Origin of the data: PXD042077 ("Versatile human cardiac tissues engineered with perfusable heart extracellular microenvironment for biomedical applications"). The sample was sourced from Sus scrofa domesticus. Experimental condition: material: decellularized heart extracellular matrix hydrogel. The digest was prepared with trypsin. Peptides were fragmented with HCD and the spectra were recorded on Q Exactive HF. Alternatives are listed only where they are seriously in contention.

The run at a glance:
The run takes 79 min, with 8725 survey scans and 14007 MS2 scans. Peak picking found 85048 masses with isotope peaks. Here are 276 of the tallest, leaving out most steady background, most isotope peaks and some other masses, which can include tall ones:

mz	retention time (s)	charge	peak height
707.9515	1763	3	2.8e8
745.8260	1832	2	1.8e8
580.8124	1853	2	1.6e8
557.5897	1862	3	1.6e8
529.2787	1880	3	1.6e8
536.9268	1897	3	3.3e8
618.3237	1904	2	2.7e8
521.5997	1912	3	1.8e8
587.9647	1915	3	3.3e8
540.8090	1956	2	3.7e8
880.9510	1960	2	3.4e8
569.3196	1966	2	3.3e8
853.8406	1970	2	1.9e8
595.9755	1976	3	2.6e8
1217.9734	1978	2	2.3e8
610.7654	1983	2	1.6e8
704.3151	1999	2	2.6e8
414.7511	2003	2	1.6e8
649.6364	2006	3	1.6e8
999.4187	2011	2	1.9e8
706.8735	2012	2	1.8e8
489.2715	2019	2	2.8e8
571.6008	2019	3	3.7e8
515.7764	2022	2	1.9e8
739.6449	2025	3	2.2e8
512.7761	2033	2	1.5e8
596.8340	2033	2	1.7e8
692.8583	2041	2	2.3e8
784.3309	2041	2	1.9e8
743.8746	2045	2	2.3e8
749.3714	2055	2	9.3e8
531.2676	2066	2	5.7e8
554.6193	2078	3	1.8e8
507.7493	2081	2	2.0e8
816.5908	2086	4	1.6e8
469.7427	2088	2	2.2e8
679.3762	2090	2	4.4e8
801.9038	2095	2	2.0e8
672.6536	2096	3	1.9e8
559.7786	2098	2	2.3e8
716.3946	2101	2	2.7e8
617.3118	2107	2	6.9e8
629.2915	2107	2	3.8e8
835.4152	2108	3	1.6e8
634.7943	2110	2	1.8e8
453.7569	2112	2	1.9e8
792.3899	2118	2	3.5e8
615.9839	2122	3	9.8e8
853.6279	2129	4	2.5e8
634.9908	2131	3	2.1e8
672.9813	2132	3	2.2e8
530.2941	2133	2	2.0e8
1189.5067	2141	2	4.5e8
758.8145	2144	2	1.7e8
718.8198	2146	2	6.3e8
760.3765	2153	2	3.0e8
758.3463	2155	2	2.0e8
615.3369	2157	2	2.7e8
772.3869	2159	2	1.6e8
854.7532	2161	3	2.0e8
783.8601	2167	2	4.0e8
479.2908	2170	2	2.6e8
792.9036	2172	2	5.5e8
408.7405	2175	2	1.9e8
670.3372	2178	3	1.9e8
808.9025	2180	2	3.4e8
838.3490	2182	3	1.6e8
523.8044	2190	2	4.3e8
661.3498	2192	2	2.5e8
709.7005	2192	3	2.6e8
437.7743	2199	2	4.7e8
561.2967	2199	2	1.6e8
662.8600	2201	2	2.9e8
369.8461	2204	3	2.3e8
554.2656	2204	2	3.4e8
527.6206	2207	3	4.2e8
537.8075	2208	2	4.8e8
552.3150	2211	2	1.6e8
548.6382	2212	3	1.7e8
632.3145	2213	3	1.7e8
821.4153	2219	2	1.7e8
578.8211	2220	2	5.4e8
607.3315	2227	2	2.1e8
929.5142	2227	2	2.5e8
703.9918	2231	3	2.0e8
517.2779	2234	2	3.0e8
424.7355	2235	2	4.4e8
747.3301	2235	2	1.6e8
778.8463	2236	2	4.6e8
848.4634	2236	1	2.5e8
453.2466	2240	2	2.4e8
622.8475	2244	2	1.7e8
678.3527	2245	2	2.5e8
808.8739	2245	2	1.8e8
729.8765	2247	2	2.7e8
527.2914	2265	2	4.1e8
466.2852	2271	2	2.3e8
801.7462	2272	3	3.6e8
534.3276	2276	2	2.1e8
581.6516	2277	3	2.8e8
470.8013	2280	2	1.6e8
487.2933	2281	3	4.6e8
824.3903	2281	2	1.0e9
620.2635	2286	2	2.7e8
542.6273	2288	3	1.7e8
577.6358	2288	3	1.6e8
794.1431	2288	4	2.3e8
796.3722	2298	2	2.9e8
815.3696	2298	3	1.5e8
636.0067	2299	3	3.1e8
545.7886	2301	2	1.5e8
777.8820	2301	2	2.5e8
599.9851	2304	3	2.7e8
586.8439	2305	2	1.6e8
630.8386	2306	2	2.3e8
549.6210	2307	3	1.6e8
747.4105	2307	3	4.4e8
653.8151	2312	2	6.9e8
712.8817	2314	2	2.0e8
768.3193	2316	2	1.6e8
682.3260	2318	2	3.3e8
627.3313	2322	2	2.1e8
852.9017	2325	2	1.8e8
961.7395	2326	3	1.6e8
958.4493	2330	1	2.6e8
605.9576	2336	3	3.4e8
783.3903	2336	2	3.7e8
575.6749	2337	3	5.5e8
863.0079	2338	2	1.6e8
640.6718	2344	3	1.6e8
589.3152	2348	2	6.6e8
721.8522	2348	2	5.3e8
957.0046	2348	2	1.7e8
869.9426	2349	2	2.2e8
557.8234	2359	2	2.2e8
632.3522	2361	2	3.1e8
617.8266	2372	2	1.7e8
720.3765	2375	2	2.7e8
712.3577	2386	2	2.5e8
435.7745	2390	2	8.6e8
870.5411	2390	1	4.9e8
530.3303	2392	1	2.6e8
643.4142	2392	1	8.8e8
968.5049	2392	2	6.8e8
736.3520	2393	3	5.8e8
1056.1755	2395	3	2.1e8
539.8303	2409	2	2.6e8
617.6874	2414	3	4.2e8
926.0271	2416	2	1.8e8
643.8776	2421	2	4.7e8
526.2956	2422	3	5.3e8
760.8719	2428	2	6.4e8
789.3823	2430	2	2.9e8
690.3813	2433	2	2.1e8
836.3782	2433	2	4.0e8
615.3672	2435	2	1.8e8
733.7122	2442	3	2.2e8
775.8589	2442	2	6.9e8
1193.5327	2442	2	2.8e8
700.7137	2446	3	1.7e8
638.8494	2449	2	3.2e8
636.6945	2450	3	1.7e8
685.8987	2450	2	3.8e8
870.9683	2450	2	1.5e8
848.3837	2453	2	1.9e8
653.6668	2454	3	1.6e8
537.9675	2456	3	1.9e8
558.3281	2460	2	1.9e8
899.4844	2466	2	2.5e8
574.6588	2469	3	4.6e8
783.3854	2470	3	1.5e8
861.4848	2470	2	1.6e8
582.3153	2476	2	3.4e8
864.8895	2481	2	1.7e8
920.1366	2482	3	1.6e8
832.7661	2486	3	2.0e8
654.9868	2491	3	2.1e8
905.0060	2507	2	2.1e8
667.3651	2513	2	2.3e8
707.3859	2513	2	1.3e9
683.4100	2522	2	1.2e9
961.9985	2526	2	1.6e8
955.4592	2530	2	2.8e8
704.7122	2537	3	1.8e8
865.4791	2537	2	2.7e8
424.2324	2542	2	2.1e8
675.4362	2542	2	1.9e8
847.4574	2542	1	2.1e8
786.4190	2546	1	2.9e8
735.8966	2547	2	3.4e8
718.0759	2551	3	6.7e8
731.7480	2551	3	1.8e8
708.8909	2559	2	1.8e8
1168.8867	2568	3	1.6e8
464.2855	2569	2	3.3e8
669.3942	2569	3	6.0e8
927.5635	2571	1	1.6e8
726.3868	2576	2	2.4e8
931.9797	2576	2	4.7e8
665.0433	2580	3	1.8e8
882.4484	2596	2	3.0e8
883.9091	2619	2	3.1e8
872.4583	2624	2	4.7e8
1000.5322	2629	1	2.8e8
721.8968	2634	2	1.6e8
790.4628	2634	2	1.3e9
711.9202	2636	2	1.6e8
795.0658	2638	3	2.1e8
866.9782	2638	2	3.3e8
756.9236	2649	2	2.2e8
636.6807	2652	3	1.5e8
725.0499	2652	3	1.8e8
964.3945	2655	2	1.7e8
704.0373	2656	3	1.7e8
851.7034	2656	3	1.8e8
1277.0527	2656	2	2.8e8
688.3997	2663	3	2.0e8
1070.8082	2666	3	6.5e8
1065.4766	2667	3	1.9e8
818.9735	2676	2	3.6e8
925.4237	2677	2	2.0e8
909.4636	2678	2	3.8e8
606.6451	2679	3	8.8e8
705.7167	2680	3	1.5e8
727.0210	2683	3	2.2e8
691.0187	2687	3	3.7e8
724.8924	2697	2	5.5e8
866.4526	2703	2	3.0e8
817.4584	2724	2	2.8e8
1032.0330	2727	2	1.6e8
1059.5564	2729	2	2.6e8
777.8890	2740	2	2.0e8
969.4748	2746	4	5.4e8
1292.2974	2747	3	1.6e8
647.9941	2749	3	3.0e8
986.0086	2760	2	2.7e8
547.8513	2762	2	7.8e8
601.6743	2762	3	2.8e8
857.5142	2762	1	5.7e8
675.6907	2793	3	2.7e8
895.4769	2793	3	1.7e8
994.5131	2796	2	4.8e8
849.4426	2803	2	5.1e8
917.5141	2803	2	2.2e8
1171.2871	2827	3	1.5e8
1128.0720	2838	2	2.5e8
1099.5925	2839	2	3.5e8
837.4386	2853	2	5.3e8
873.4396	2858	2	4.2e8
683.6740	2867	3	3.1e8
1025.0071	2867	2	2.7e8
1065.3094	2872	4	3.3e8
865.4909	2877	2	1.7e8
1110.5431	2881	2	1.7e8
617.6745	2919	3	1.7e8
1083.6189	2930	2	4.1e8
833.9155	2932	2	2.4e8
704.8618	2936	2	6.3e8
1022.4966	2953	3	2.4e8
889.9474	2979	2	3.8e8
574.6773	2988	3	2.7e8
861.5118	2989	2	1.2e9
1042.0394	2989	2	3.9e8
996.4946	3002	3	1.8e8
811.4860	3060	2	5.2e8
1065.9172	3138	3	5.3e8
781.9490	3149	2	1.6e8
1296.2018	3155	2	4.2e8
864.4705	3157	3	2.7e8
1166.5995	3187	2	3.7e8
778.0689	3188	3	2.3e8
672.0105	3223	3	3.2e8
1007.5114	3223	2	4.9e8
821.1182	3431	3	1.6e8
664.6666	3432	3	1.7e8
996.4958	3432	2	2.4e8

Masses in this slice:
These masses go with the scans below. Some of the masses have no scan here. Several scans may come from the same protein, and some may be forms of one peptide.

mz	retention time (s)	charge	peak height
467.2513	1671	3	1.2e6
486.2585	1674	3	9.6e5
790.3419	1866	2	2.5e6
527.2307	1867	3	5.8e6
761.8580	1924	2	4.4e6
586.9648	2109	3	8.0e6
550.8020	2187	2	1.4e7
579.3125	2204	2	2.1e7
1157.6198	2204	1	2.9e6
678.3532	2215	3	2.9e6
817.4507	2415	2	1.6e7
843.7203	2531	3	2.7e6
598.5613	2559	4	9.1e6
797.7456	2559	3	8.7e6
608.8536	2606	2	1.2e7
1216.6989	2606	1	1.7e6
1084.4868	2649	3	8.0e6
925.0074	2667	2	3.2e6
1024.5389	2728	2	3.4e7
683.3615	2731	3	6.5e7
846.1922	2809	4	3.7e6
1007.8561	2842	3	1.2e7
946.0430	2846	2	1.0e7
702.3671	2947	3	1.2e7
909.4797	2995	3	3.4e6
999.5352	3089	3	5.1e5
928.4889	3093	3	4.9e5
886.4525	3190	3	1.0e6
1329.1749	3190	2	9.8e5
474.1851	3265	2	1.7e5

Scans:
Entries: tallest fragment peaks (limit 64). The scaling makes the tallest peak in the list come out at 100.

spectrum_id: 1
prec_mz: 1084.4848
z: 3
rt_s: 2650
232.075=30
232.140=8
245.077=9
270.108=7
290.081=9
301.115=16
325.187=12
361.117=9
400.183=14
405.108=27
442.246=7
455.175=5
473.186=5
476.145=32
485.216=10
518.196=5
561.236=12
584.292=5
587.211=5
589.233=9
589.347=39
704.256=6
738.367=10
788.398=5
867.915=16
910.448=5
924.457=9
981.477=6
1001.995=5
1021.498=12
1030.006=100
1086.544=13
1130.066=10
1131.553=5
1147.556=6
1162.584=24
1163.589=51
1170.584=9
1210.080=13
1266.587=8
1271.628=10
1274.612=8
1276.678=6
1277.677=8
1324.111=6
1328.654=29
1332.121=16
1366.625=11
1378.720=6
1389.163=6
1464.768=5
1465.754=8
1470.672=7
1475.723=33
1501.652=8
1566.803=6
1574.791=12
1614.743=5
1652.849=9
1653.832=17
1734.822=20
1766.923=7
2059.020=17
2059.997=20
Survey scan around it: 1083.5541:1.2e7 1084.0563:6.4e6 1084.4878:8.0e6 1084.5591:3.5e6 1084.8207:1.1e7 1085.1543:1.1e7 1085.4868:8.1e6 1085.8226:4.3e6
Peak labels: none made
Ranked matches: unknown

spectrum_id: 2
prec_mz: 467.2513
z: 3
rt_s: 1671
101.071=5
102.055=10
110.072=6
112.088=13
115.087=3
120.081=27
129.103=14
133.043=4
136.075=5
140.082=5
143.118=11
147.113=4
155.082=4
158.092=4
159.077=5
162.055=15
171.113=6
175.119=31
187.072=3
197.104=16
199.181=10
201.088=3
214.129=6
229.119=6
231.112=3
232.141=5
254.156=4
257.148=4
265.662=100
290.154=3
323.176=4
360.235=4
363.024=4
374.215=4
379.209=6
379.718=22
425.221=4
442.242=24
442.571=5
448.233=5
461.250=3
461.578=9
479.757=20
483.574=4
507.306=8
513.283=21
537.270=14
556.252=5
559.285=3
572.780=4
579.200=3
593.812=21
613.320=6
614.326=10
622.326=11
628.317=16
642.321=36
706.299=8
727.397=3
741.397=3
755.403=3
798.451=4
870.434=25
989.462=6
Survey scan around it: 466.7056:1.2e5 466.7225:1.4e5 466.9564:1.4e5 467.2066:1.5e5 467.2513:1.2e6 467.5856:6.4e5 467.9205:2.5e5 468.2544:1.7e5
Peak labels:
y(1) 175.119
y(4) 2+ 265.662
y(5) 2+ 323.176
y(6) 2+ 379.718
y(8) 2+ 479.757
y(9) 2+ 537.270
y(10) 2+ 593.812
b(2) 214.129
b(4) 442.242
b(5) 513.283
b(6) 642.321
b(7) 755.403
b(8) 870.434
b(11) 2+ 613.320
y(1)-NH3 158.092
y(5)-NH3 628.317
y(6)-NH3 741.397
b(2)-NH3 197.104
a(6) 614.326
p-H2O 3+ 461.250
p-NH3 3+ 461.578
int DA-CO 159.077
int DA 187.072
int AE 201.088
int LD 229.119
immonium Q 101.071
immonium E 102.055
immonium R-NH3 112.088
Ranked matches:
* GRLDAELDAQRR (prob. 99%)
Source protein: IF rod domain-containing protein (A0A8D1IC22)

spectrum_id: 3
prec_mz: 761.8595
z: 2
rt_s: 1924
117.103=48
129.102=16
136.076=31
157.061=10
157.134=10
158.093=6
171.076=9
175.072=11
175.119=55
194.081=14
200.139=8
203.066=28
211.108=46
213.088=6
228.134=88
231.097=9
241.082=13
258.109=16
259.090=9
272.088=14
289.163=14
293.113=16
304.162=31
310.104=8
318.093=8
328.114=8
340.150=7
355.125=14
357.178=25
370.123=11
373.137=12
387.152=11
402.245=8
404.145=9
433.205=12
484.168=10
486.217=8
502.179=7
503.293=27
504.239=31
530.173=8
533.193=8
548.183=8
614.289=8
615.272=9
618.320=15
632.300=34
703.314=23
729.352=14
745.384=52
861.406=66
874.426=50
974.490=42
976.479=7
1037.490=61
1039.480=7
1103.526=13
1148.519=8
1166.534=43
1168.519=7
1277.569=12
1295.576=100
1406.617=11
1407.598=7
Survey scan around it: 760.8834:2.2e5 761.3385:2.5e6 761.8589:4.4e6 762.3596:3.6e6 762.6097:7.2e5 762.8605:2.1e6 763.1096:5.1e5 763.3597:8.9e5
Peak labels:
y(1) 175.119
y(2) 304.162
y(3) 433.205
y(4) 504.239
y(5) 632.300
y(6) 745.384
y(7) 874.426
y(8) 1037.490
y(9) 1166.534
y(10) 1295.576
b(2) 228.134
b(3) 357.178
b(4) 486.217
y(1)-NH3 158.093
y(5)-H2O 614.289
y(5)-NH3 615.272
y(9)-H2O 1148.519
y(10)-H2O 1277.569
y(11)-NH3 1406.617
y(11)-H2O 2+ 703.314
b(2)-NH3 211.108
b(3)-NH3 340.150
a(2) 200.139
int EE-CO 231.097
int EE-H2O 241.082
int QE 258.109
int EE 259.090
int EY 293.113
int QEE 387.152
immonium Y 136.076
Ranked matches:
* VQEEYELQAEER (prob. 99%)
Source protein: IF rod domain-containing protein (A0A8D1IC22)

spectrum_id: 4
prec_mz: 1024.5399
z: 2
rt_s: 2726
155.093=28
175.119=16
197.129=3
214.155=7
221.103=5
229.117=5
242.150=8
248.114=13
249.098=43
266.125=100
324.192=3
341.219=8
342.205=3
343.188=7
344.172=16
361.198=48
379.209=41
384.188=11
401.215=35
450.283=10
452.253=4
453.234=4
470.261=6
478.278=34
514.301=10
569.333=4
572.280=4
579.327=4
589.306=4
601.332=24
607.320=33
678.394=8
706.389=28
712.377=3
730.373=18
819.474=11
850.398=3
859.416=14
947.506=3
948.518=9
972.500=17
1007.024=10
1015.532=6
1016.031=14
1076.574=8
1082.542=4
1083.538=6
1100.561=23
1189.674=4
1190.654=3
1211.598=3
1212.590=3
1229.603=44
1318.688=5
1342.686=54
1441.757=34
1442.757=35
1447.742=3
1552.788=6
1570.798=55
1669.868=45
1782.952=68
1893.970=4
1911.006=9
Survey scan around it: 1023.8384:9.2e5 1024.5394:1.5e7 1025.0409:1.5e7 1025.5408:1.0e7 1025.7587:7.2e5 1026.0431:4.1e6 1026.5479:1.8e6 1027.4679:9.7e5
Peak labels:
y(1) 175.119
y(3) 401.215
y(4) 514.301
y(5) 601.332
y(6) 730.373
y(7) 859.416
y(8) 972.500
y(9) 1100.561
y(10) 1229.603
y(11) 1342.686
y(12) 1441.757
y(13) 1570.798
y(14) 1669.868
y(15) 1782.952
y(16) 1911.006
b(2) 266.125
b(3) 379.209
b(4) 478.278
b(5) 607.320
b(6) 706.389
b(7) 819.474
b(8) 948.518
b(9) 1076.574
b(12) 1447.742
y(3)-NH3 384.188
y(9)-H2O 1082.542
y(9)-NH3 1083.538
y(10)-H2O 1211.598
y(12)-H2O 2+ 712.377
y(13)-H2O 1552.788
y(16)-NH3 1893.970
b(2)-H2O 248.114
b(2)-NH3 249.098
b(3)-H2O 361.198
b(5)-H2O 589.306
a(4) 450.283
a(5) 579.327
a(6) 678.394
p-H2O 2+ 1015.532
p-NH3 2+ 1016.031
int QL-CO 214.155
int VE 229.117
int QL 242.150
int LVE-H2O 324.192
int QLV 341.219
int LVE 342.205
int QLVE 470.261
y(12) M+1 1442.757
Ranked matches:
* HQLVEVIEQLEESLPER (prob. 99%)
Source protein: IF rod domain-containing protein (A0A8D1IC22)

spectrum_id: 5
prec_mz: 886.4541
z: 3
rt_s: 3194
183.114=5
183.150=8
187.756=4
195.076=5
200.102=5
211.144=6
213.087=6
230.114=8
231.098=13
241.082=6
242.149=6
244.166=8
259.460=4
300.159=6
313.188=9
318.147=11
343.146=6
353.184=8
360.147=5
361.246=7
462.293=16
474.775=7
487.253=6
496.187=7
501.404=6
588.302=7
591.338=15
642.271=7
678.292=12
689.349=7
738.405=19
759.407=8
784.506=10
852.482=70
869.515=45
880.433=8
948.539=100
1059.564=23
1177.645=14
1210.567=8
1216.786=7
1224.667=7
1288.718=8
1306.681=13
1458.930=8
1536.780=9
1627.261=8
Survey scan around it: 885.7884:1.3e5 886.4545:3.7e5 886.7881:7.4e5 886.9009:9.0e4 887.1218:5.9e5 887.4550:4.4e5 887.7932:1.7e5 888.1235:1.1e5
Peak labels:
y(3) 361.246
y(4) 462.293
y(5) 591.338
y(6) 738.405
y(8) 948.539
y(8) 2+ 474.775
y(10) 1177.645
y(11) 1306.681
y(13) 1536.780
b(4) 496.187
b(8) 880.433
y(9)-NH3 1059.564
b(3)-H2O 318.147
b(6)-H2O 678.292
int PL-CO 183.150
int AQ 200.102
int PL 211.144
int TE-H2O 213.087
int TQ 230.114
int TE 231.098
int QL 242.149
int IAQ 313.188
int PLFE 487.253
int PLFET 588.302
int PLFETT 689.349
Ranked matches:
* STFC(cam)SIIAQLTEETQPLFETTLK (prob. 90%)
Source protein: Alpha-protein kinase 3 (ALPK3, A0A8D0T162)

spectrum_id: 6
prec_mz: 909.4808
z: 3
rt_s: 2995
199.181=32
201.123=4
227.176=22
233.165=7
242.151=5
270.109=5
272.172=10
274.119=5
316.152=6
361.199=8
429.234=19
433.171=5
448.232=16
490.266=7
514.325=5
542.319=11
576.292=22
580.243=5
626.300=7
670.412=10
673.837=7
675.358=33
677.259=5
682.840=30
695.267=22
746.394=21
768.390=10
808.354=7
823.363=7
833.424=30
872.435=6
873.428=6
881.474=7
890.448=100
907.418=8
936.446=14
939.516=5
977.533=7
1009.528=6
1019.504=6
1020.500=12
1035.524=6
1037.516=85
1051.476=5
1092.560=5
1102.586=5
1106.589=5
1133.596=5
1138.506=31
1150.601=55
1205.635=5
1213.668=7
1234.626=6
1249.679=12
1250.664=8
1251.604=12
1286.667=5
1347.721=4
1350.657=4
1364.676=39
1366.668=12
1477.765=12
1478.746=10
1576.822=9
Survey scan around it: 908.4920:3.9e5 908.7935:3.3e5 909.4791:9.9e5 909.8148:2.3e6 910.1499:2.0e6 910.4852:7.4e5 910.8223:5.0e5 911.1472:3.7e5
Peak labels:
y(2) 361.199
y(3) 448.232
y(4) 576.292
y(5) 675.358
y(6) 746.394
y(7) 833.424
y(8) 890.448
y(9) 1037.516
y(10) 1150.601
y(11) 1249.679
b(2) 227.176
b(4) 429.234
b(5) 542.319
b(6) 670.412
b(9) 939.516
b(10) 1102.586
b(12) 1364.676
b(12) 2+ 682.840
b(13) 1477.765
b(14) 1576.822
y(8)-H2O 872.435
y(8)-NH3 873.428
y(9)-H2O 1019.504
y(9)-NH3 1020.500
b(12)-H2O 2+ 673.837
a(2) 199.181
a(5) 514.325
int LS 201.123
int PGD 270.109
int SW 274.119
int LSD 316.152
int PGDY 433.171
int PGDYF 580.243
int PGDYFD 695.267
Ranked matches:
* ILSDLKPGDYFDLVLFGSAVQSWR (prob. 99%)
Source protein: Inter-alpha-trypsin inhibitor heavy chain H1 (ITIH1, Q29052)

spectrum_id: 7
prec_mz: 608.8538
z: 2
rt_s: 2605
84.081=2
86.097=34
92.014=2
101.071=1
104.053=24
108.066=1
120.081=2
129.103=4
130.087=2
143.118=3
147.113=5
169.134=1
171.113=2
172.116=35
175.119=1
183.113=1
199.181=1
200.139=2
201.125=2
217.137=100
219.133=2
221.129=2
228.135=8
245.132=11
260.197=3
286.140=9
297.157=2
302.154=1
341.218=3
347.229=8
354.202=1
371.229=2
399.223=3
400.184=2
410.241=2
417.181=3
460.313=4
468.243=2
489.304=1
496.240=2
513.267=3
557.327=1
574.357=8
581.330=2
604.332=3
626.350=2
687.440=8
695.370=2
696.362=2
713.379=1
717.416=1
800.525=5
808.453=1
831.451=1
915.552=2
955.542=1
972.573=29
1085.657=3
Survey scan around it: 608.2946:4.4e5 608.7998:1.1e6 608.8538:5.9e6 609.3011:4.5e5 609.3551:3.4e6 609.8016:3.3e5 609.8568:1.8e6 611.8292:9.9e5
Peak labels:
y(1) 147.113
y(2) 260.197
y(3) 347.229
y(4) 460.313
y(5) 574.357
y(6) 687.440
y(7) 800.525
y(8) 915.552
y(9) 972.573
y(10) 1085.657
b(2) 245.132
b(3) 302.154
b(4) 417.181
y(1)-H2O 129.103
y(1)-NH3 130.087
y(5)-NH3 557.327
y(9)-NH3 955.542
a(2) 217.137
int IG-CO 143.118
int IG 171.113
int LS-H2O 183.113
int IN-CO 200.139
int LS 201.125
int IN 228.135
int IGD 286.140
int IIN 341.218
int IGDI 399.223
immonium K-NH3 84.081
immonium L/I 86.097
immonium M 104.053
Ranked matches:
* MIGDIINLSLK (prob. 99%)
Source protein: IF rod domain-containing protein (A0A8D1IC22)

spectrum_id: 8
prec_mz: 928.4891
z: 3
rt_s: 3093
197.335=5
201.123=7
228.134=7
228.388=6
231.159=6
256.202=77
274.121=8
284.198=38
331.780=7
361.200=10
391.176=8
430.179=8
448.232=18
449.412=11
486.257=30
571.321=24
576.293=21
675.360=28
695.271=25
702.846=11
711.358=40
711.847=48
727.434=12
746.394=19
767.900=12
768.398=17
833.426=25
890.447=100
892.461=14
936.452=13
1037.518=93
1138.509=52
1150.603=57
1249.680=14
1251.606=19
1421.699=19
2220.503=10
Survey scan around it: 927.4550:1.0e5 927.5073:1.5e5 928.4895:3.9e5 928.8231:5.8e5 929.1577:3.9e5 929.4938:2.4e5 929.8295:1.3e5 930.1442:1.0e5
Against scan 6, the neutral mass is about 57.02 Da heavier. Shared peaks include that scan's y(4), y(5), y(6), y(7), y(8), y(9), y(10) and y(11). Moved by the same mass, divided by the ion's charge: that scan's b(2) to 284.198, b(4) to 486.257, b(6) to 727.434, b(12) to 1421.699, b(12) 2+ to 711.358.
Peak labels:
y(2) 361.200
y(3) 448.232
y(4) 576.293
y(5) 675.360
y(6) 746.394
y(7) 833.426
y(8) 890.447
y(9) 1037.518
y(10) 1150.603
y(11) 1249.680
b(2) 284.198
b(4) 486.257
b(6) 727.434
b(12) 1421.699
b(12) 2+ 711.358
b(13) 2+ 767.900
b(12)-NH3 2+ 702.846
a(2) 256.202
int LS 201.123
int VQ 228.134
int SW 274.121
int PGDYFD 695.271
b(13) 2+ M+1 768.398
Ranked matches:
* (cam)-ILSDLKPGDYFDLVLFGSAVQSWR (prob. 65%)
Source protein: Inter-alpha-trypsin inhibitor heavy chain H1 (ITIH1, Q29052), if the peptide is right

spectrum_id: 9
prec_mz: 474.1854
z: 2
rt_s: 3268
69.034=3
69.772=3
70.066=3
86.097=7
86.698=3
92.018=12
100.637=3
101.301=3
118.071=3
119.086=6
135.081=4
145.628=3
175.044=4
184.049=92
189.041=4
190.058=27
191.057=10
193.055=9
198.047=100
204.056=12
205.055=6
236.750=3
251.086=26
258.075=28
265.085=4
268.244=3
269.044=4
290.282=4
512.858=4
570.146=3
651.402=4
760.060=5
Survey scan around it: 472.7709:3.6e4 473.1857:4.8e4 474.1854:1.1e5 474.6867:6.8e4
Peak labels: none made
Ranked matches: no reliable match

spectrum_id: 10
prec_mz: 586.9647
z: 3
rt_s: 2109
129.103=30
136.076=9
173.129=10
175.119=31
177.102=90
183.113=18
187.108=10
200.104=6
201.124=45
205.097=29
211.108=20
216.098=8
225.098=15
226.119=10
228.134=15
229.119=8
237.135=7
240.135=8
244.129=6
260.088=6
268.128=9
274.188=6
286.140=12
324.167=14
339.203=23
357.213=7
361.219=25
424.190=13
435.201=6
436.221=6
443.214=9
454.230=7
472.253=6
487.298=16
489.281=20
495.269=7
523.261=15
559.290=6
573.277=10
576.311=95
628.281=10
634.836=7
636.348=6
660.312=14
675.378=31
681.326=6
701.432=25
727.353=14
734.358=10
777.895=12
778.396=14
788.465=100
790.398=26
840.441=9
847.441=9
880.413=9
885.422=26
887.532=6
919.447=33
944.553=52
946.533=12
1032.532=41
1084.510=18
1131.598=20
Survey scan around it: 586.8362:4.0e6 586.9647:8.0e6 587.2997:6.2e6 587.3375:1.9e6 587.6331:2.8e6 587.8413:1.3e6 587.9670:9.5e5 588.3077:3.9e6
Peak labels:
y(1) 175.119
y(2) 274.188
y(3) 361.219
y(4) 489.281
y(5) 576.311
y(6) 675.378
y(7) 790.398
y(8) 919.447
y(9) 1032.532
y(10) 1131.598
y(11) 2+ 634.836
y(14) 2+ 777.895
b(2) 205.097
b(6) 628.281
b(7) 727.353
b(8) 840.441
b(10) 1084.510
y(4)-NH3 472.253
y(5)-NH3 559.290
a(2) 177.102
int VS 187.108
int AQ 200.104
int QS 216.098
int SH 225.098
int HV 237.135
int SHV 324.167
y(14) 2+ M+1 778.396
Ranked matches:
* GFAQSHVLEDVSQSVR (prob. 99%)
Source protein: IF rod domain-containing protein (A0A8D1IC22)
Probable co-eluting peptide: EVGVSITAAAVR (2+), giving b(2) 229.119, b(3) 286.140, y(5) 487.298, y(7) 701.432, y(8) 788.465, y(9) 887.532, y(10) 944.553

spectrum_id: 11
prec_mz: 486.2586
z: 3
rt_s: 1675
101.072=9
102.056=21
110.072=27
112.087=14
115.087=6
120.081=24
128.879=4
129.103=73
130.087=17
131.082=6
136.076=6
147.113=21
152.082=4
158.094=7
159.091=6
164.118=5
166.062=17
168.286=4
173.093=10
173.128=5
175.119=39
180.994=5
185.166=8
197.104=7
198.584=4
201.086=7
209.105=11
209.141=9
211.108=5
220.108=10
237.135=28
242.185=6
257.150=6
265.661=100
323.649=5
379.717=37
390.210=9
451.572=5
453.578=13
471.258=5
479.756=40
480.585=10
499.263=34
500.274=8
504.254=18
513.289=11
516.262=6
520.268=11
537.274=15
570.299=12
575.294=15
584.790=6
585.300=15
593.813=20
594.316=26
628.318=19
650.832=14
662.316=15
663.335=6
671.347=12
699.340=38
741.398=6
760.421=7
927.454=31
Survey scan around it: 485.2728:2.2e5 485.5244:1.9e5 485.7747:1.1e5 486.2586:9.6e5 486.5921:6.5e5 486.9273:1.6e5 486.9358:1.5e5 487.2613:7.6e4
Relative to scan 2, this peptide measures about 57.02 Da heavier. Shared peaks include that scan's y(1), y(4) 2+, y(6) 2+, y(8) 2+, y(9) 2+ and y(10) 2+. Shifted by that mass: that scan's b(4) to 499.263, b(5) to 570.299, b(6) to 699.340, b(8) to 927.454.
Peak labels:
y(1) 175.119
y(4) 2+ 265.661
y(6) 2+ 379.717
y(8) 2+ 479.756
y(9) 2+ 537.274
y(10) 2+ 593.813
b(4) 499.263
b(5) 570.299
b(6) 699.340
b(8) 927.454
y(1)-NH3 158.094
y(4)-NH3 513.289
y(4)-NH3 2+ 257.150
y(5)-NH3 628.318
y(6)-NH3 741.398
y(10)-NH3 2+ 585.300
a(6) 671.347
p-NH3 3+ 480.585
int AE-CO 173.093
int AE 201.086
immonium Q 101.072
immonium E 102.056
immonium R-NH3 112.087
y(10) 2+ M+1 594.316
Ranked matches:
* (cam)-GRLDAELDAQRR (prob. 65%)
Source protein: IF rod domain-containing protein (A0A8D1IC22), if the peptide is right

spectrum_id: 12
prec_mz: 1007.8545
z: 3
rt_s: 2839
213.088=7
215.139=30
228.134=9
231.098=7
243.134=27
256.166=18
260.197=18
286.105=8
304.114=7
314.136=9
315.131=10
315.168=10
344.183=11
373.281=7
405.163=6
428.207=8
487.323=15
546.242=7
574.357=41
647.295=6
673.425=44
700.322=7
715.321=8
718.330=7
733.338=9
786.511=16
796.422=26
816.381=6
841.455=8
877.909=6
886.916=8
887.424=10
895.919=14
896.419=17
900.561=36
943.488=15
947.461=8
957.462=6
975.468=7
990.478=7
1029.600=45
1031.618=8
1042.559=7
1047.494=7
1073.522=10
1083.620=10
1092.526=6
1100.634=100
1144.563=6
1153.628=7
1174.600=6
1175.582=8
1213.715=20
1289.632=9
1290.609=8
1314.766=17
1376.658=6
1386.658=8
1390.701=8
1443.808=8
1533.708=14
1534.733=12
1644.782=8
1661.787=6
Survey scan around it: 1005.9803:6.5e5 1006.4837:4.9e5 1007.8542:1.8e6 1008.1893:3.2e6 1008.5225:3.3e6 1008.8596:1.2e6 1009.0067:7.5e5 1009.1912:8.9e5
Peak labels:
y(2) 260.197
y(3) 373.281
y(4) 487.323
y(5) 574.357
y(6) 673.425
y(7) 786.511
y(8) 900.561
y(9) 1029.600
y(10) 1100.634
y(11) 1213.715
y(12) 1314.766
y(13) 1443.808
b(2) 243.134
b(3) 344.183
b(5) 546.242
b(6) 647.295
b(7) 718.330
b(10) 975.468
b(12) 1174.600
b(13) 1289.632
b(14) 1376.658
y(10)-NH3 1083.620
b(7)-H2O 700.322
b(10)-H2O 957.462
b(18)-H2O 2+ 895.919
b(18)-NH3 2+ 896.419
a(2) 215.139
int ET-H2O 213.088
int NI 228.134
int ET 231.098
int TSD-H2O 286.105
int TSD 304.114
int AEN 315.131
int KAD 315.168
int TSDT 405.163
Ranked matches:
* LETSDTAGSLKADSTTETIAENIVSNILK (prob. 99%)
Source protein: IF rod domain-containing protein (A0A8D1IC22)

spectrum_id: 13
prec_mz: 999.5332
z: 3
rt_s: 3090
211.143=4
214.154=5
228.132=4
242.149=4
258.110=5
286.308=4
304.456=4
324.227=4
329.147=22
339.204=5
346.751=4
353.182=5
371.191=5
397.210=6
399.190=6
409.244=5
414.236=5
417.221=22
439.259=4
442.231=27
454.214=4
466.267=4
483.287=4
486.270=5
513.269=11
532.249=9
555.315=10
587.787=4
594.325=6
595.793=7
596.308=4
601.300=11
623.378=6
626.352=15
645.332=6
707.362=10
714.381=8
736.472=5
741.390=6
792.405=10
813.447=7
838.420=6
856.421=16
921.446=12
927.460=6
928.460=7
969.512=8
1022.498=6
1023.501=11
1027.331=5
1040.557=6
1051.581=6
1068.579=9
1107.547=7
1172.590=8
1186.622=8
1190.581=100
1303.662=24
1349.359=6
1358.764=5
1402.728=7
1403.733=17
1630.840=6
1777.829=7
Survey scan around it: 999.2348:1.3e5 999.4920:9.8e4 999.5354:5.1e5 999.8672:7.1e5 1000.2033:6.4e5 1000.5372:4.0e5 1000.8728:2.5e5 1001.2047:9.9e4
Peak labels:
y(3) 417.221
y(4) 532.249
y(5) 645.332
y(6) 792.405
y(7) 921.446
y(8) 1022.498
y(10) 1190.581
y(10) 2+ 595.793
y(11) 1303.662
y(12) 1402.728
y(14) 1630.840
b(3) 329.147
b(4) 442.231
b(5) 555.315
b(6) 626.352
a(4) 414.236
int PI 211.143
int QL-CO 214.154
int QL 242.149
int EQ 258.110
int PIQ 339.204
int PGTP 353.182
int EQL 371.191
int PATE 399.190
int PGTPI 466.267
int PIQF 486.270
int PGTPIQ 594.325
int PIQFD 601.300
int PIQFDI 714.381
Ranked matches:
* AEQLIAPGTPIQFDIVLPATEFLDQNR (prob. 99%)
Source protein: DCC-interacting protein 13-beta (APPL2, F6Q7B0)

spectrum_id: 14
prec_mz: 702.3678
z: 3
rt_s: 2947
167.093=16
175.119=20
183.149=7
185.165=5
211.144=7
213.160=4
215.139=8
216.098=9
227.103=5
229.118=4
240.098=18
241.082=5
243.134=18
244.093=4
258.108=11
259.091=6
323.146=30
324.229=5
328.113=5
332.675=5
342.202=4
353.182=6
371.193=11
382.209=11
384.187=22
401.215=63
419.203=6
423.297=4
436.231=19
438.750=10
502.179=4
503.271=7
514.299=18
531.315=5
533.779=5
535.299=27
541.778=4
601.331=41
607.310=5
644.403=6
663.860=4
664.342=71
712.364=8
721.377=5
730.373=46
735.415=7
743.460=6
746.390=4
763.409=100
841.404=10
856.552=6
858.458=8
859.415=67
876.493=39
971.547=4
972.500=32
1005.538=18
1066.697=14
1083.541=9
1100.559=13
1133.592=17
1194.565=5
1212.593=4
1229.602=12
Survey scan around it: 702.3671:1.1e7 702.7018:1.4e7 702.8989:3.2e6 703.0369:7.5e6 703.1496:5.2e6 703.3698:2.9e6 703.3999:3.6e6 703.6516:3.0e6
Peak labels:
y(1) 175.119
y(3) 401.215
y(4) 514.299
y(5) 601.331
y(6) 730.373
y(7) 859.415
y(8) 972.500
y(9) 1100.559
y(10) 1229.602
y(12) 2+ 721.377
b(2) 323.146
b(3) 436.231
b(4) 535.299
b(5) 664.342
b(5) 2+ 332.675
b(6) 763.409
b(6) 2+ 382.209
b(7) 876.493
b(7) 2+ 438.750
b(8) 1005.538
b(8) 2+ 503.271
b(9) 1133.592
y(3)-NH3 384.187
y(6)-H2O 712.364
y(7)-H2O 841.404
y(9)-NH3 1083.541
y(9)-H2O 2+ 541.778
b(3)-NH3 419.203
b(6)-NH3 746.390
a(1) 167.093
a(6) 735.415
int LP-CO 183.149
int LV-CO 185.165
int LP 211.144
int LV 213.160
int IE-CO 215.139
int PE 227.103
int VE 229.118
int EQ-H2O 240.098
int EE-H2O 241.082
int IE 243.134
int EQ 258.108
int EE 259.091
int LVE 342.202
int IEQ-H2O 353.182
int IEQ 371.193
Ranked matches:
* (cam)-HQLVEVIEQLEESLPER (prob. 40%)
* H(cam)QLVEVIEQLEESLPER (prob. 30%)
Source protein: IF rod domain-containing protein (A0A8D1IC22), if the peptide is right

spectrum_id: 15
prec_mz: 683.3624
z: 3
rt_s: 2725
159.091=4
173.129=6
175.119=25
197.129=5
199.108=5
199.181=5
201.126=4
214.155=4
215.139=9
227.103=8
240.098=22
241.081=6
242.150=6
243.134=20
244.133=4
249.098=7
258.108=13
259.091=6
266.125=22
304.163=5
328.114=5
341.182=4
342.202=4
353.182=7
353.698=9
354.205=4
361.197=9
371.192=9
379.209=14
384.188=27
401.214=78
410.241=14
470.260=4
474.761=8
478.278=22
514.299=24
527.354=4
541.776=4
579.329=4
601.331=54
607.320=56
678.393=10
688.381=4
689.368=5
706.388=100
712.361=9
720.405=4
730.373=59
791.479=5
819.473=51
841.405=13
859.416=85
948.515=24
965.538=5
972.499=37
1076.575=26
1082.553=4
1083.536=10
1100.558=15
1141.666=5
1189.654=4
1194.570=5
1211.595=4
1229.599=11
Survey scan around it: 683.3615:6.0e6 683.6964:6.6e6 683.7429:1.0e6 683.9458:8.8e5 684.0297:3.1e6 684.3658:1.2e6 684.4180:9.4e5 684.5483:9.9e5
Same neutral mass as scan 4, in a different charge state and at about the same time. Recurring here: that scan's y(3), y(4), y(5), y(6), y(7), y(8), y(9) and y(10).
Peak labels:
y(1) 175.119
y(2) 304.163
y(3) 401.214
y(4) 514.299
y(5) 601.331
y(6) 730.373
y(7) 859.416
y(8) 972.499
y(9) 1100.558
y(10) 1229.599
b(2) 266.125
b(3) 379.209
b(4) 478.278
b(5) 607.320
b(6) 706.388
b(6) 2+ 353.698
b(7) 819.473
b(7) 2+ 410.241
b(8) 948.515
b(8) 2+ 474.761
b(9) 1076.575
b(10) 1189.654
y(3)-NH3 384.188
y(6)-H2O 712.361
y(7)-H2O 841.405
y(9)-H2O 1082.553
y(9)-NH3 1083.536
y(9)-H2O 2+ 541.776
y(10)-H2O 1211.595
b(2)-NH3 249.098
b(3)-H2O 361.197
b(6)-H2O 688.381
b(6)-NH3 689.368
a(5) 579.329
a(6) 678.393
a(7) 791.479
int PE-CO 199.108
int QL-CO 214.155
int IE-CO 215.139
int PE 227.103
int EQ-H2O 240.098
int EE-H2O 241.081
int QL 242.150
int IE 243.134
int EQ 258.108
int EE 259.091
int LVE 342.202
int IEQ-H2O 353.182
int IEQ 371.192
int QLVE 470.260
Ranked matches:
* HQLVEVIEQLEESLPER (prob. 99%)
Source protein: IF rod domain-containing protein (A0A8D1IC22)

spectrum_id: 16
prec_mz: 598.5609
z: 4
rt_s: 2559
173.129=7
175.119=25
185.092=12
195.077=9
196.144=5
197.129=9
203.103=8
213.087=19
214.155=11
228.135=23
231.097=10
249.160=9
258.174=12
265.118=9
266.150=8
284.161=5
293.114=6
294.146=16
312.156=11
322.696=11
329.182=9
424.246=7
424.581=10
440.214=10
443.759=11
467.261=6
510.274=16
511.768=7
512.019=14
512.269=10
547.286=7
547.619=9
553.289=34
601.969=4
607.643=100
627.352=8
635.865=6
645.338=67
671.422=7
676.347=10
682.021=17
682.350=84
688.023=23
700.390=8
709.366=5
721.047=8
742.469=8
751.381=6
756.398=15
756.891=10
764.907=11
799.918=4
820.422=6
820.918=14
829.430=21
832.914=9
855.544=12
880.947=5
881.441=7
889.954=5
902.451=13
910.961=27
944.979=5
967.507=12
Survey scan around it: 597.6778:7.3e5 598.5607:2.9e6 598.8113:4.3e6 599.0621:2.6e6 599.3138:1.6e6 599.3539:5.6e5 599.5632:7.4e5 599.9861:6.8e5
Peak labels:
y(1) 175.119
y(4) 2+ 258.174
y(5) 2+ 322.696
y(7) 2+ 443.759
y(10) 2+ 635.865
y(10) 3+ 424.246
y(11) 2+ 700.390
y(11) 3+ 467.261
y(12) 2+ 764.907
y(12) 3+ 510.274
y(13) 2+ 829.430
y(13) 3+ 553.289
y(14) 2+ 910.961
y(14) 3+ 607.643
y(15) 2+ 967.507
y(15) 3+ 645.338
y(16) 3+ 688.023
y(17) 3+ 721.047
b(2) 231.097
y(5)-NH3 627.352
y(6)-NH3 756.398
y(13)-H2O 2+ 820.422
y(13)-NH3 2+ 820.918
y(14)-NH3 2+ 902.451
b(2)-H2O 213.087
b(3)-H2O 312.156
b(4)-H2O 440.214
a(2) 203.103
int VQ 228.135
int YE-CO 265.118
int YE 293.114
int TVQ 329.182
y(10) 3+ M+1 424.581
Ranked matches:
* ETVQLYEEEVRELEEALRR (prob. 99%)
Source protein: IF rod domain-containing protein (A0A8D1IC22)

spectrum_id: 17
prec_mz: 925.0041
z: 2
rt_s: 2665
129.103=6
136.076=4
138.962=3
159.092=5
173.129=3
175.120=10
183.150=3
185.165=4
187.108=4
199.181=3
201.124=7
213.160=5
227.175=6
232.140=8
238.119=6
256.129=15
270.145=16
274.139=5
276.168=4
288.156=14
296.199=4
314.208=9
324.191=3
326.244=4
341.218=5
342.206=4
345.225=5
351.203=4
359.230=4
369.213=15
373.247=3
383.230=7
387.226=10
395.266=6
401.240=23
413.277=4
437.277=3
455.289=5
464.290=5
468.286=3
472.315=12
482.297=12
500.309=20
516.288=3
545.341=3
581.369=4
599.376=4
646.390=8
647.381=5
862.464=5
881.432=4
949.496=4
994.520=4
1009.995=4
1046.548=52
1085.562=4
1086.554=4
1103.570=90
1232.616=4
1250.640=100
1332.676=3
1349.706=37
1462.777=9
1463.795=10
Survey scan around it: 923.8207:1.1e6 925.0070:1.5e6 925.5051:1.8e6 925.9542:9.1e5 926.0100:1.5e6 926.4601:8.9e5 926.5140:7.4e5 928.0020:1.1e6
Peak labels:
y(1) 175.120
y(2) 232.140
y(3) 345.225
y(5) 545.341
y(6) 646.390
y(8) 862.464
y(9) 949.496
y(10) 1046.548
y(11) 1103.570
y(12) 1250.640
y(13) 1349.706
b(2) 187.108
b(3) 274.139
b(4) 387.226
b(5) 500.309
b(6) 599.376
y(11)-H2O 1085.562
y(13)-NH3 1332.676
b(3)-H2O 256.129
b(4)-H2O 369.213
b(5)-H2O 482.297
b(6)-H2O 581.369
a(4) 359.230
a(5) 472.315
int SL-CO 173.129
int LV-CO 185.165
int LL-CO 199.181
int SL 201.124
int LV 213.160
int LL 227.175
int SSL-H2O 270.145
int SSL 288.156
int SLL-H2O 296.199
int SLL 314.208
int LLV 326.244
int SSLL 401.240
int SLLV 413.277
Ranked matches:
* VSSLLVFGPSSETSLLGR (prob. 90%)
Source protein: Alpha-protein kinase 3 (ALPK3, A0A8D0T162)

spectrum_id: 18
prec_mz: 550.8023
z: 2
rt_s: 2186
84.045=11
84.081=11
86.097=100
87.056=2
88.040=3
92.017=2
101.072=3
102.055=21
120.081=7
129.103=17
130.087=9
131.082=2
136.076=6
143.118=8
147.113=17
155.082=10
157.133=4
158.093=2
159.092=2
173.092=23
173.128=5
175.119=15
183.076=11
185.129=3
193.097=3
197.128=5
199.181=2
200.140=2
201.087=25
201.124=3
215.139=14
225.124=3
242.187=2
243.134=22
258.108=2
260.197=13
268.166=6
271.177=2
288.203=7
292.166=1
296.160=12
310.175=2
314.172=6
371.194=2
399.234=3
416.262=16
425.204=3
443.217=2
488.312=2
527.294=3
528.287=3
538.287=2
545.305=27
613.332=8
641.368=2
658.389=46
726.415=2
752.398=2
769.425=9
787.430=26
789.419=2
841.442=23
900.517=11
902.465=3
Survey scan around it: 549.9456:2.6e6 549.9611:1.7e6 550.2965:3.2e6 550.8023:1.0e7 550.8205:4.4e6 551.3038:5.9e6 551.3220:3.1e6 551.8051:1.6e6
Peak labels:
y(1) 175.119
y(2) 288.203
y(3) 416.262
y(4) 545.305
y(5) 658.389
y(6) 787.430
y(7) 900.517
b(2) 201.087
b(3) 314.172
b(4) 443.217
y(1)-NH3 158.093
y(2)-NH3 271.177
y(3)-NH3 399.234
y(4)-H2O 527.294
y(5)-NH3 641.368
y(6)-H2O 769.425
b(2)-H2O 183.076
b(3)-H2O 296.160
b(4)-H2O 425.204
b(5)-H2O 538.287
a(1) 102.055
a(2) 173.092
int AL-CO 157.133
int AL 185.129
int LE-CO 215.139
int LE-H2O 225.124
int LE 243.134
int EQ 258.108
int LEQ 371.194
immonium E-H2O 84.045
immonium L/I 86.097
immonium Q 101.072
Ranked matches:
* EALELEQLR (prob. 99%)
Source protein: IF rod domain-containing protein (A0A8D1IC22)
Probable co-eluting peptide: RLEVDIDIK (2+), giving y(1) 147.113, y(2) 260.197, y(4) 488.312, b(5) 613.332, b(6) 726.415, b(7) 841.442

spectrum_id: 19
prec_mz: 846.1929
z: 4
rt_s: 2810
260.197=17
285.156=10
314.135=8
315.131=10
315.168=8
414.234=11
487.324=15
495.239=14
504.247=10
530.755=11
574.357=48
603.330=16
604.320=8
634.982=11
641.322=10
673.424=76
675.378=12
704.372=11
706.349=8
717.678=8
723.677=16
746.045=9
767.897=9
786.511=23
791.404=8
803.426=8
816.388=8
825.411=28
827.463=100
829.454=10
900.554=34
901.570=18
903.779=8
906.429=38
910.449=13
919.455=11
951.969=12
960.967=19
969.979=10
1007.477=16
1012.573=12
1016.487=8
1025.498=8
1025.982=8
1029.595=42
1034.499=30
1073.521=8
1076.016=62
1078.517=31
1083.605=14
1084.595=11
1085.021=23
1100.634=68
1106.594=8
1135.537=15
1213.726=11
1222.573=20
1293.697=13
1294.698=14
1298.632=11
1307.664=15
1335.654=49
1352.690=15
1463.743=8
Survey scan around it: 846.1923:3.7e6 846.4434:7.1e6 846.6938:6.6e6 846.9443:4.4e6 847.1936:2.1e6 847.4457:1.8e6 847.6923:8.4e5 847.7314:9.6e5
Relative to scan 12, the neutral mass is about 360.20 Da heavier. The peaks in common include that scan's y(4), y(5), y(6), y(7), y(8), y(9), y(10) and y(11). Moved by the same mass: scan 12's b(2) to 603.330 (b(4) here), b(3) to 704.372 (b(5) here), b(5) to 906.429 (b(7) here), b(6) to 1007.477 (b(8) here), b(7) to 1078.517 (b(9) here).
Peak labels:
y(2) 260.197
y(4) 487.324
y(5) 574.357
y(6) 673.424
y(7) 786.511
y(8) 900.554
y(9) 1029.595
y(10) 1100.634
y(11) 1213.726
b(4) 603.330
b(5) 704.372
b(6) 791.404
b(7) 906.429
b(8) 1007.477
b(8) 2+ 504.247
b(9) 1078.517
b(10) 1135.537
b(11) 1222.573
b(12) 1335.654
b(13) 1463.743
b(14) 2+ 767.897
b(15) 2+ 825.411
b(17) 2+ 919.455
b(18) 2+ 969.979
b(19) 2+ 1034.499
b(20) 2+ 1085.021
b(20) 3+ 723.677
b(24) 2+ 1298.632
b(25) 3+ 903.779
y(9)-NH3 1012.573
y(10)-NH3 1083.605
b(8)-H2O 2+ 495.239
b(9)-H2O 2+ 530.755
b(17)-H2O 2+ 910.449
b(18)-H2O 2+ 960.967
b(19)-H2O 2+ 1025.498
b(19)-NH3 2+ 1025.982
b(20)-H2O 2+ 1076.016
a(12) 1307.664
int AEN 315.131
int KAD 315.168
int NIVS 414.234
Ranked matches:
* (cam)-FRLETSDTAGSLKADSTTETIAENIVSNILK (prob. 60%)
Source protein: IF rod domain-containing protein (A0A8D1IC22), if the peptide is right

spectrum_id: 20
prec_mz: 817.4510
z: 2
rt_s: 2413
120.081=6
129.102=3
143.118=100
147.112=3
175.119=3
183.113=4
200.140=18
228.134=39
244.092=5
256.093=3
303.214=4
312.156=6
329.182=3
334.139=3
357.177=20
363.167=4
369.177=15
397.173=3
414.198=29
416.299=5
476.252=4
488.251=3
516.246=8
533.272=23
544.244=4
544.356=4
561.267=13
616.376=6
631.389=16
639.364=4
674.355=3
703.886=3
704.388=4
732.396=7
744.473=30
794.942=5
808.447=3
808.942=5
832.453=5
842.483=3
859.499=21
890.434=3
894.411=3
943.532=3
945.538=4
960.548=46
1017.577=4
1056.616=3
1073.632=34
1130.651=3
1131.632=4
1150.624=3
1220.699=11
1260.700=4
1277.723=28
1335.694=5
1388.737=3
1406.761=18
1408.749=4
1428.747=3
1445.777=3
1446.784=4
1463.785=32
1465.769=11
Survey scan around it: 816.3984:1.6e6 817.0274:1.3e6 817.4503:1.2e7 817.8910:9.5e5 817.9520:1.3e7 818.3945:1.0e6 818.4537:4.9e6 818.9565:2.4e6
Peak labels: none made
Ranked matches: unknown

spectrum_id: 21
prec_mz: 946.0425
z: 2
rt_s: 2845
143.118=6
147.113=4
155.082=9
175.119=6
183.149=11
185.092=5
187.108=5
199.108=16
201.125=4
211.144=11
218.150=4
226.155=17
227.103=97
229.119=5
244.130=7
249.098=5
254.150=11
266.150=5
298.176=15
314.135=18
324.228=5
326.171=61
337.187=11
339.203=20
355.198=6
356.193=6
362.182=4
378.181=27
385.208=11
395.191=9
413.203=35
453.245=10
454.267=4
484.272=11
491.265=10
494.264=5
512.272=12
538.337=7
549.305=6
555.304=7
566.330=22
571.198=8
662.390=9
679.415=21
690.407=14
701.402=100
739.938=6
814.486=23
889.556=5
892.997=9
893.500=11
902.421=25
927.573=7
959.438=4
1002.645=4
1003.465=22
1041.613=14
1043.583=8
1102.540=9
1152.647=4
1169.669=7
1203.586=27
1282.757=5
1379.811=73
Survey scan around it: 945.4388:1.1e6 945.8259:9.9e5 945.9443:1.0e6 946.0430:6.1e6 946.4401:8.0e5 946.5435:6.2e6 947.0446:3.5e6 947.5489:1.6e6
Peak labels:
y(1) 147.113
y(2) 218.150
y(3) 378.181
y(4) 491.265
y(6) 701.402
y(7) 814.486
y(8) 927.573
y(9) 1041.613
y(10) 1169.669
y(11) 1282.757
y(12) 1379.811
y(12) 2+ 690.407
y(13) 2+ 739.938
b(2) 187.108
b(4) 413.203
b(5) 512.272
y(2)-NH3 201.125
y(10)-NH3 1152.647
b(3)-H2O 266.150
b(4)-H2O 395.191
b(5)-H2O 494.264
a(4) 385.208
int SPE 314.135
int LLP 324.228
int PEV 326.171
int PLQ 339.203
int LQN 356.193
int PLQN 453.245
int PLQNL 566.330
int PLQNLL 679.415
Ranked matches:
* VSPEVPLQNLLPLIC(cam)AK (prob. 99%)
Source protein: Protein cordon-bleu isoform X1 (A0A480EDX6)

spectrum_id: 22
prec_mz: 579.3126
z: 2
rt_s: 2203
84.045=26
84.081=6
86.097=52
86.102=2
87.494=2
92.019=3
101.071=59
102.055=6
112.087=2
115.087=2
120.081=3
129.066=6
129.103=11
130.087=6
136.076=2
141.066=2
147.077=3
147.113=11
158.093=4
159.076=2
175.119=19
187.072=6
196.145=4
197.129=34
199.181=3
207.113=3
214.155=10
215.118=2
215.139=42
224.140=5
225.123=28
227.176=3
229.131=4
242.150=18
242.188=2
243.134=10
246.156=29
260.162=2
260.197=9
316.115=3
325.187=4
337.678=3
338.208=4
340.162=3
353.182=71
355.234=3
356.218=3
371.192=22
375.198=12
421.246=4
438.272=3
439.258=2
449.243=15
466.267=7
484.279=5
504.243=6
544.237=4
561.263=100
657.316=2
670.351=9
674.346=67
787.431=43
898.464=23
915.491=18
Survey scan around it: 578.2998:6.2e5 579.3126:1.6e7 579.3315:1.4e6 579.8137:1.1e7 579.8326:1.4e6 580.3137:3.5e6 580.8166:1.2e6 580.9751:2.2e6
Peak labels:
y(1) 175.119
y(2) 246.156
y(3) 375.198
y(4) 504.243
y(5) 561.263
y(6) 674.346
y(6) 2+ 337.678
y(7) 787.431
y(8) 915.491
b(2) 243.134
b(3) 371.192
b(4) 484.279
y(1)-NH3 158.093
y(2)-NH3 229.131
y(5)-NH3 544.237
y(6)-NH3 657.316
y(8)-NH3 898.464
y(8)-H2O 2+ 449.243
b(2)-H2O 225.123
b(3)-H2O 353.182
b(4)-H2O 466.267
a(1) 102.055
a(2) 215.139
int GE-CO 159.076
int GE 187.072
int LL-CO 199.181
int LQ-CO 214.155
int LL 227.176
int LQ 242.150
int GEE 316.115
int LQL 355.234
immonium E-H2O 84.045
immonium L/I 86.097
immonium Q 101.071
immonium R-NH3 112.087
Ranked matches:
* ELQLLGEEAR (prob. 99%)
Source protein: IF rod domain-containing protein (A0A8D1IC22)

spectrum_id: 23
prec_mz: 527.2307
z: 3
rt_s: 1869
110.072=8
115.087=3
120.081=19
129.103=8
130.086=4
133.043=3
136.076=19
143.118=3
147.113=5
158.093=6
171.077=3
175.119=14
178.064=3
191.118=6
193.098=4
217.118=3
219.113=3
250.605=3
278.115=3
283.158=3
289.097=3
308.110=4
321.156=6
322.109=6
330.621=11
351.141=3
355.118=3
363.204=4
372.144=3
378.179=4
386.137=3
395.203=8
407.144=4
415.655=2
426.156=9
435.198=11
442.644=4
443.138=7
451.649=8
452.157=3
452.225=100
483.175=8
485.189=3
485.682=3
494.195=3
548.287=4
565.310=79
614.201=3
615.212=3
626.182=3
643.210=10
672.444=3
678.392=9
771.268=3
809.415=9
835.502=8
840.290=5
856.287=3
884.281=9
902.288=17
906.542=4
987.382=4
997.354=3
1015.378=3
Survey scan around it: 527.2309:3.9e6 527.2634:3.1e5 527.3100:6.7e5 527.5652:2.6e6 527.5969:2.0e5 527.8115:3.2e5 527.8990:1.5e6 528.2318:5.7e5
Peak labels:
y(1) 175.119
y(3) 395.203
y(4) 452.225
y(5) 565.310
y(5) 2+ 283.158
b(2) 289.097
b(3) 426.156
b(4) 483.175
b(5) 643.210
b(5) 2+ 322.109
b(6) 771.268
b(6) 2+ 386.137
y(1)-NH3 158.093
y(2)-NH3 321.156
y(3)-NH3 378.179
y(4)-NH3 435.198
y(5)-NH3 548.287
b(5)-NH3 626.182
a(1) 133.043
a(5) 615.212
int GGY 278.115
int HGC(cam) 355.118
immonium H 110.072
immonium Y 136.076
Ranked matches:
* C(cam)QHGC(cam)QNELGGYR isolated at M+1 (prob. 90%)
Source protein: Fibrillin-1 (FBN3, A0A8D0R108)

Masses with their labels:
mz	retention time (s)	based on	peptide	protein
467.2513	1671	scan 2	GRLDAELDAQRR	IF rod domain-containing protein (A0A8D1IC22)
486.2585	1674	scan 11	(cam)-GRLDAELDAQRR (uncertain)	IF rod domain-containing protein (A0A8D1IC22), if the peptide is right
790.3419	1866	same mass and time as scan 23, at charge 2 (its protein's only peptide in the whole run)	C(cam)QHGC(cam)QNELGGYR isolated at M+1	FBN3 (rests on one peptide)
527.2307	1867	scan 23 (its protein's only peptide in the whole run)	C(cam)QHGC(cam)QNELGGYR isolated at M+1	FBN3 (rests on one peptide)
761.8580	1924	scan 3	VQEEYELQAEER	IF rod domain-containing protein (A0A8D1IC22)
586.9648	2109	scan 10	GFAQSHVLEDVSQSVR	IF rod domain-containing protein (A0A8D1IC22)
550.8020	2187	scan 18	EALELEQLR	IF rod domain-containing protein (A0A8D1IC22)
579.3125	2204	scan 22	ELQLLGEEAR	IF rod domain-containing protein (A0A8D1IC22)
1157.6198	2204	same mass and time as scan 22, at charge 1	ELQLLGEEAR	IF rod domain-containing protein (A0A8D1IC22)
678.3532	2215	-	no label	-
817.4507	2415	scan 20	no label	-
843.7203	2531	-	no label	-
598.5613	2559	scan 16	ETVQLYEEEVRELEEALRR	IF rod domain-containing protein (A0A8D1IC22)
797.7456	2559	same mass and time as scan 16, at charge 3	ETVQLYEEEVRELEEALRR	IF rod domain-containing protein (A0A8D1IC22)
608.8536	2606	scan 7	MIGDIINLSLK	IF rod domain-containing protein (A0A8D1IC22)
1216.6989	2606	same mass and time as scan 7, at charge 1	MIGDIINLSLK	IF rod domain-containing protein (A0A8D1IC22)
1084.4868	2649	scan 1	no label	-
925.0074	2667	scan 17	VSSLLVFGPSSETSLLGR	ALPK3
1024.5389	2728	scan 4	HQLVEVIEQLEESLPER	IF rod domain-containing protein (A0A8D1IC22)
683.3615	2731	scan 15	HQLVEVIEQLEESLPER	IF rod domain-containing protein (A0A8D1IC22)
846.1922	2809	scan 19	(cam)-FRLETSDTAGSLKADSTTETIAENIVSNILK (uncertain)	IF rod domain-containing protein (A0A8D1IC22), if the peptide is right
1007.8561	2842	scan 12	LETSDTAGSLKADSTTETIAENIVSNILK	IF rod domain-containing protein (A0A8D1IC22)
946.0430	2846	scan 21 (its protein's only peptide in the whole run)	VSPEVPLQNLLPLIC(cam)AK	Protein cordon-bleu isoform X1 (A0A480EDX6) (rests on one peptide)
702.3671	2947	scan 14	(cam)-HQLVEVIEQLEESLPER (only a guess)	IF rod domain-containing protein (A0A8D1IC22), if the peptide is right
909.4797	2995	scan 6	ILSDLKPGDYFDLVLFGSAVQSWR	ITIH1
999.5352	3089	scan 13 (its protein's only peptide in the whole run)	AEQLIAPGTPIQFDIVLPATEFLDQNR	APPL2 (rests on one peptide)
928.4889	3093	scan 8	(cam)-ILSDLKPGDYFDLVLFGSAVQSWR (uncertain)	ITIH1, if the peptide is right
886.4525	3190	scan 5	STFC(cam)SIIAQLTEETQPLFETTLK	ALPK3
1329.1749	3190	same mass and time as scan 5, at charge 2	STFC(cam)SIIAQLTEETQPLFETTLK	ALPK3
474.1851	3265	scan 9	no label	-

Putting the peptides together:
- Scans 2, 3, 4, 7, 10, 12, 15, 16, 18 and 22: 9 peptides of IF rod domain-containing protein (A0A8D1IC22). These scans cover residues 94-103, 107-118, 197-215, 240-248, 258-269, 610-638, 715-725, 938-954 and 1101-1116 of its 1561 residues. Scans 11, 14 and 19 may belong here too.
- Scans 5 and 17: 2 peptides of Alpha-protein kinase 3 (ALPK3, A0A8D0T162). These scans cover residues 243-265 and 1601-1618 of its 1860 residues.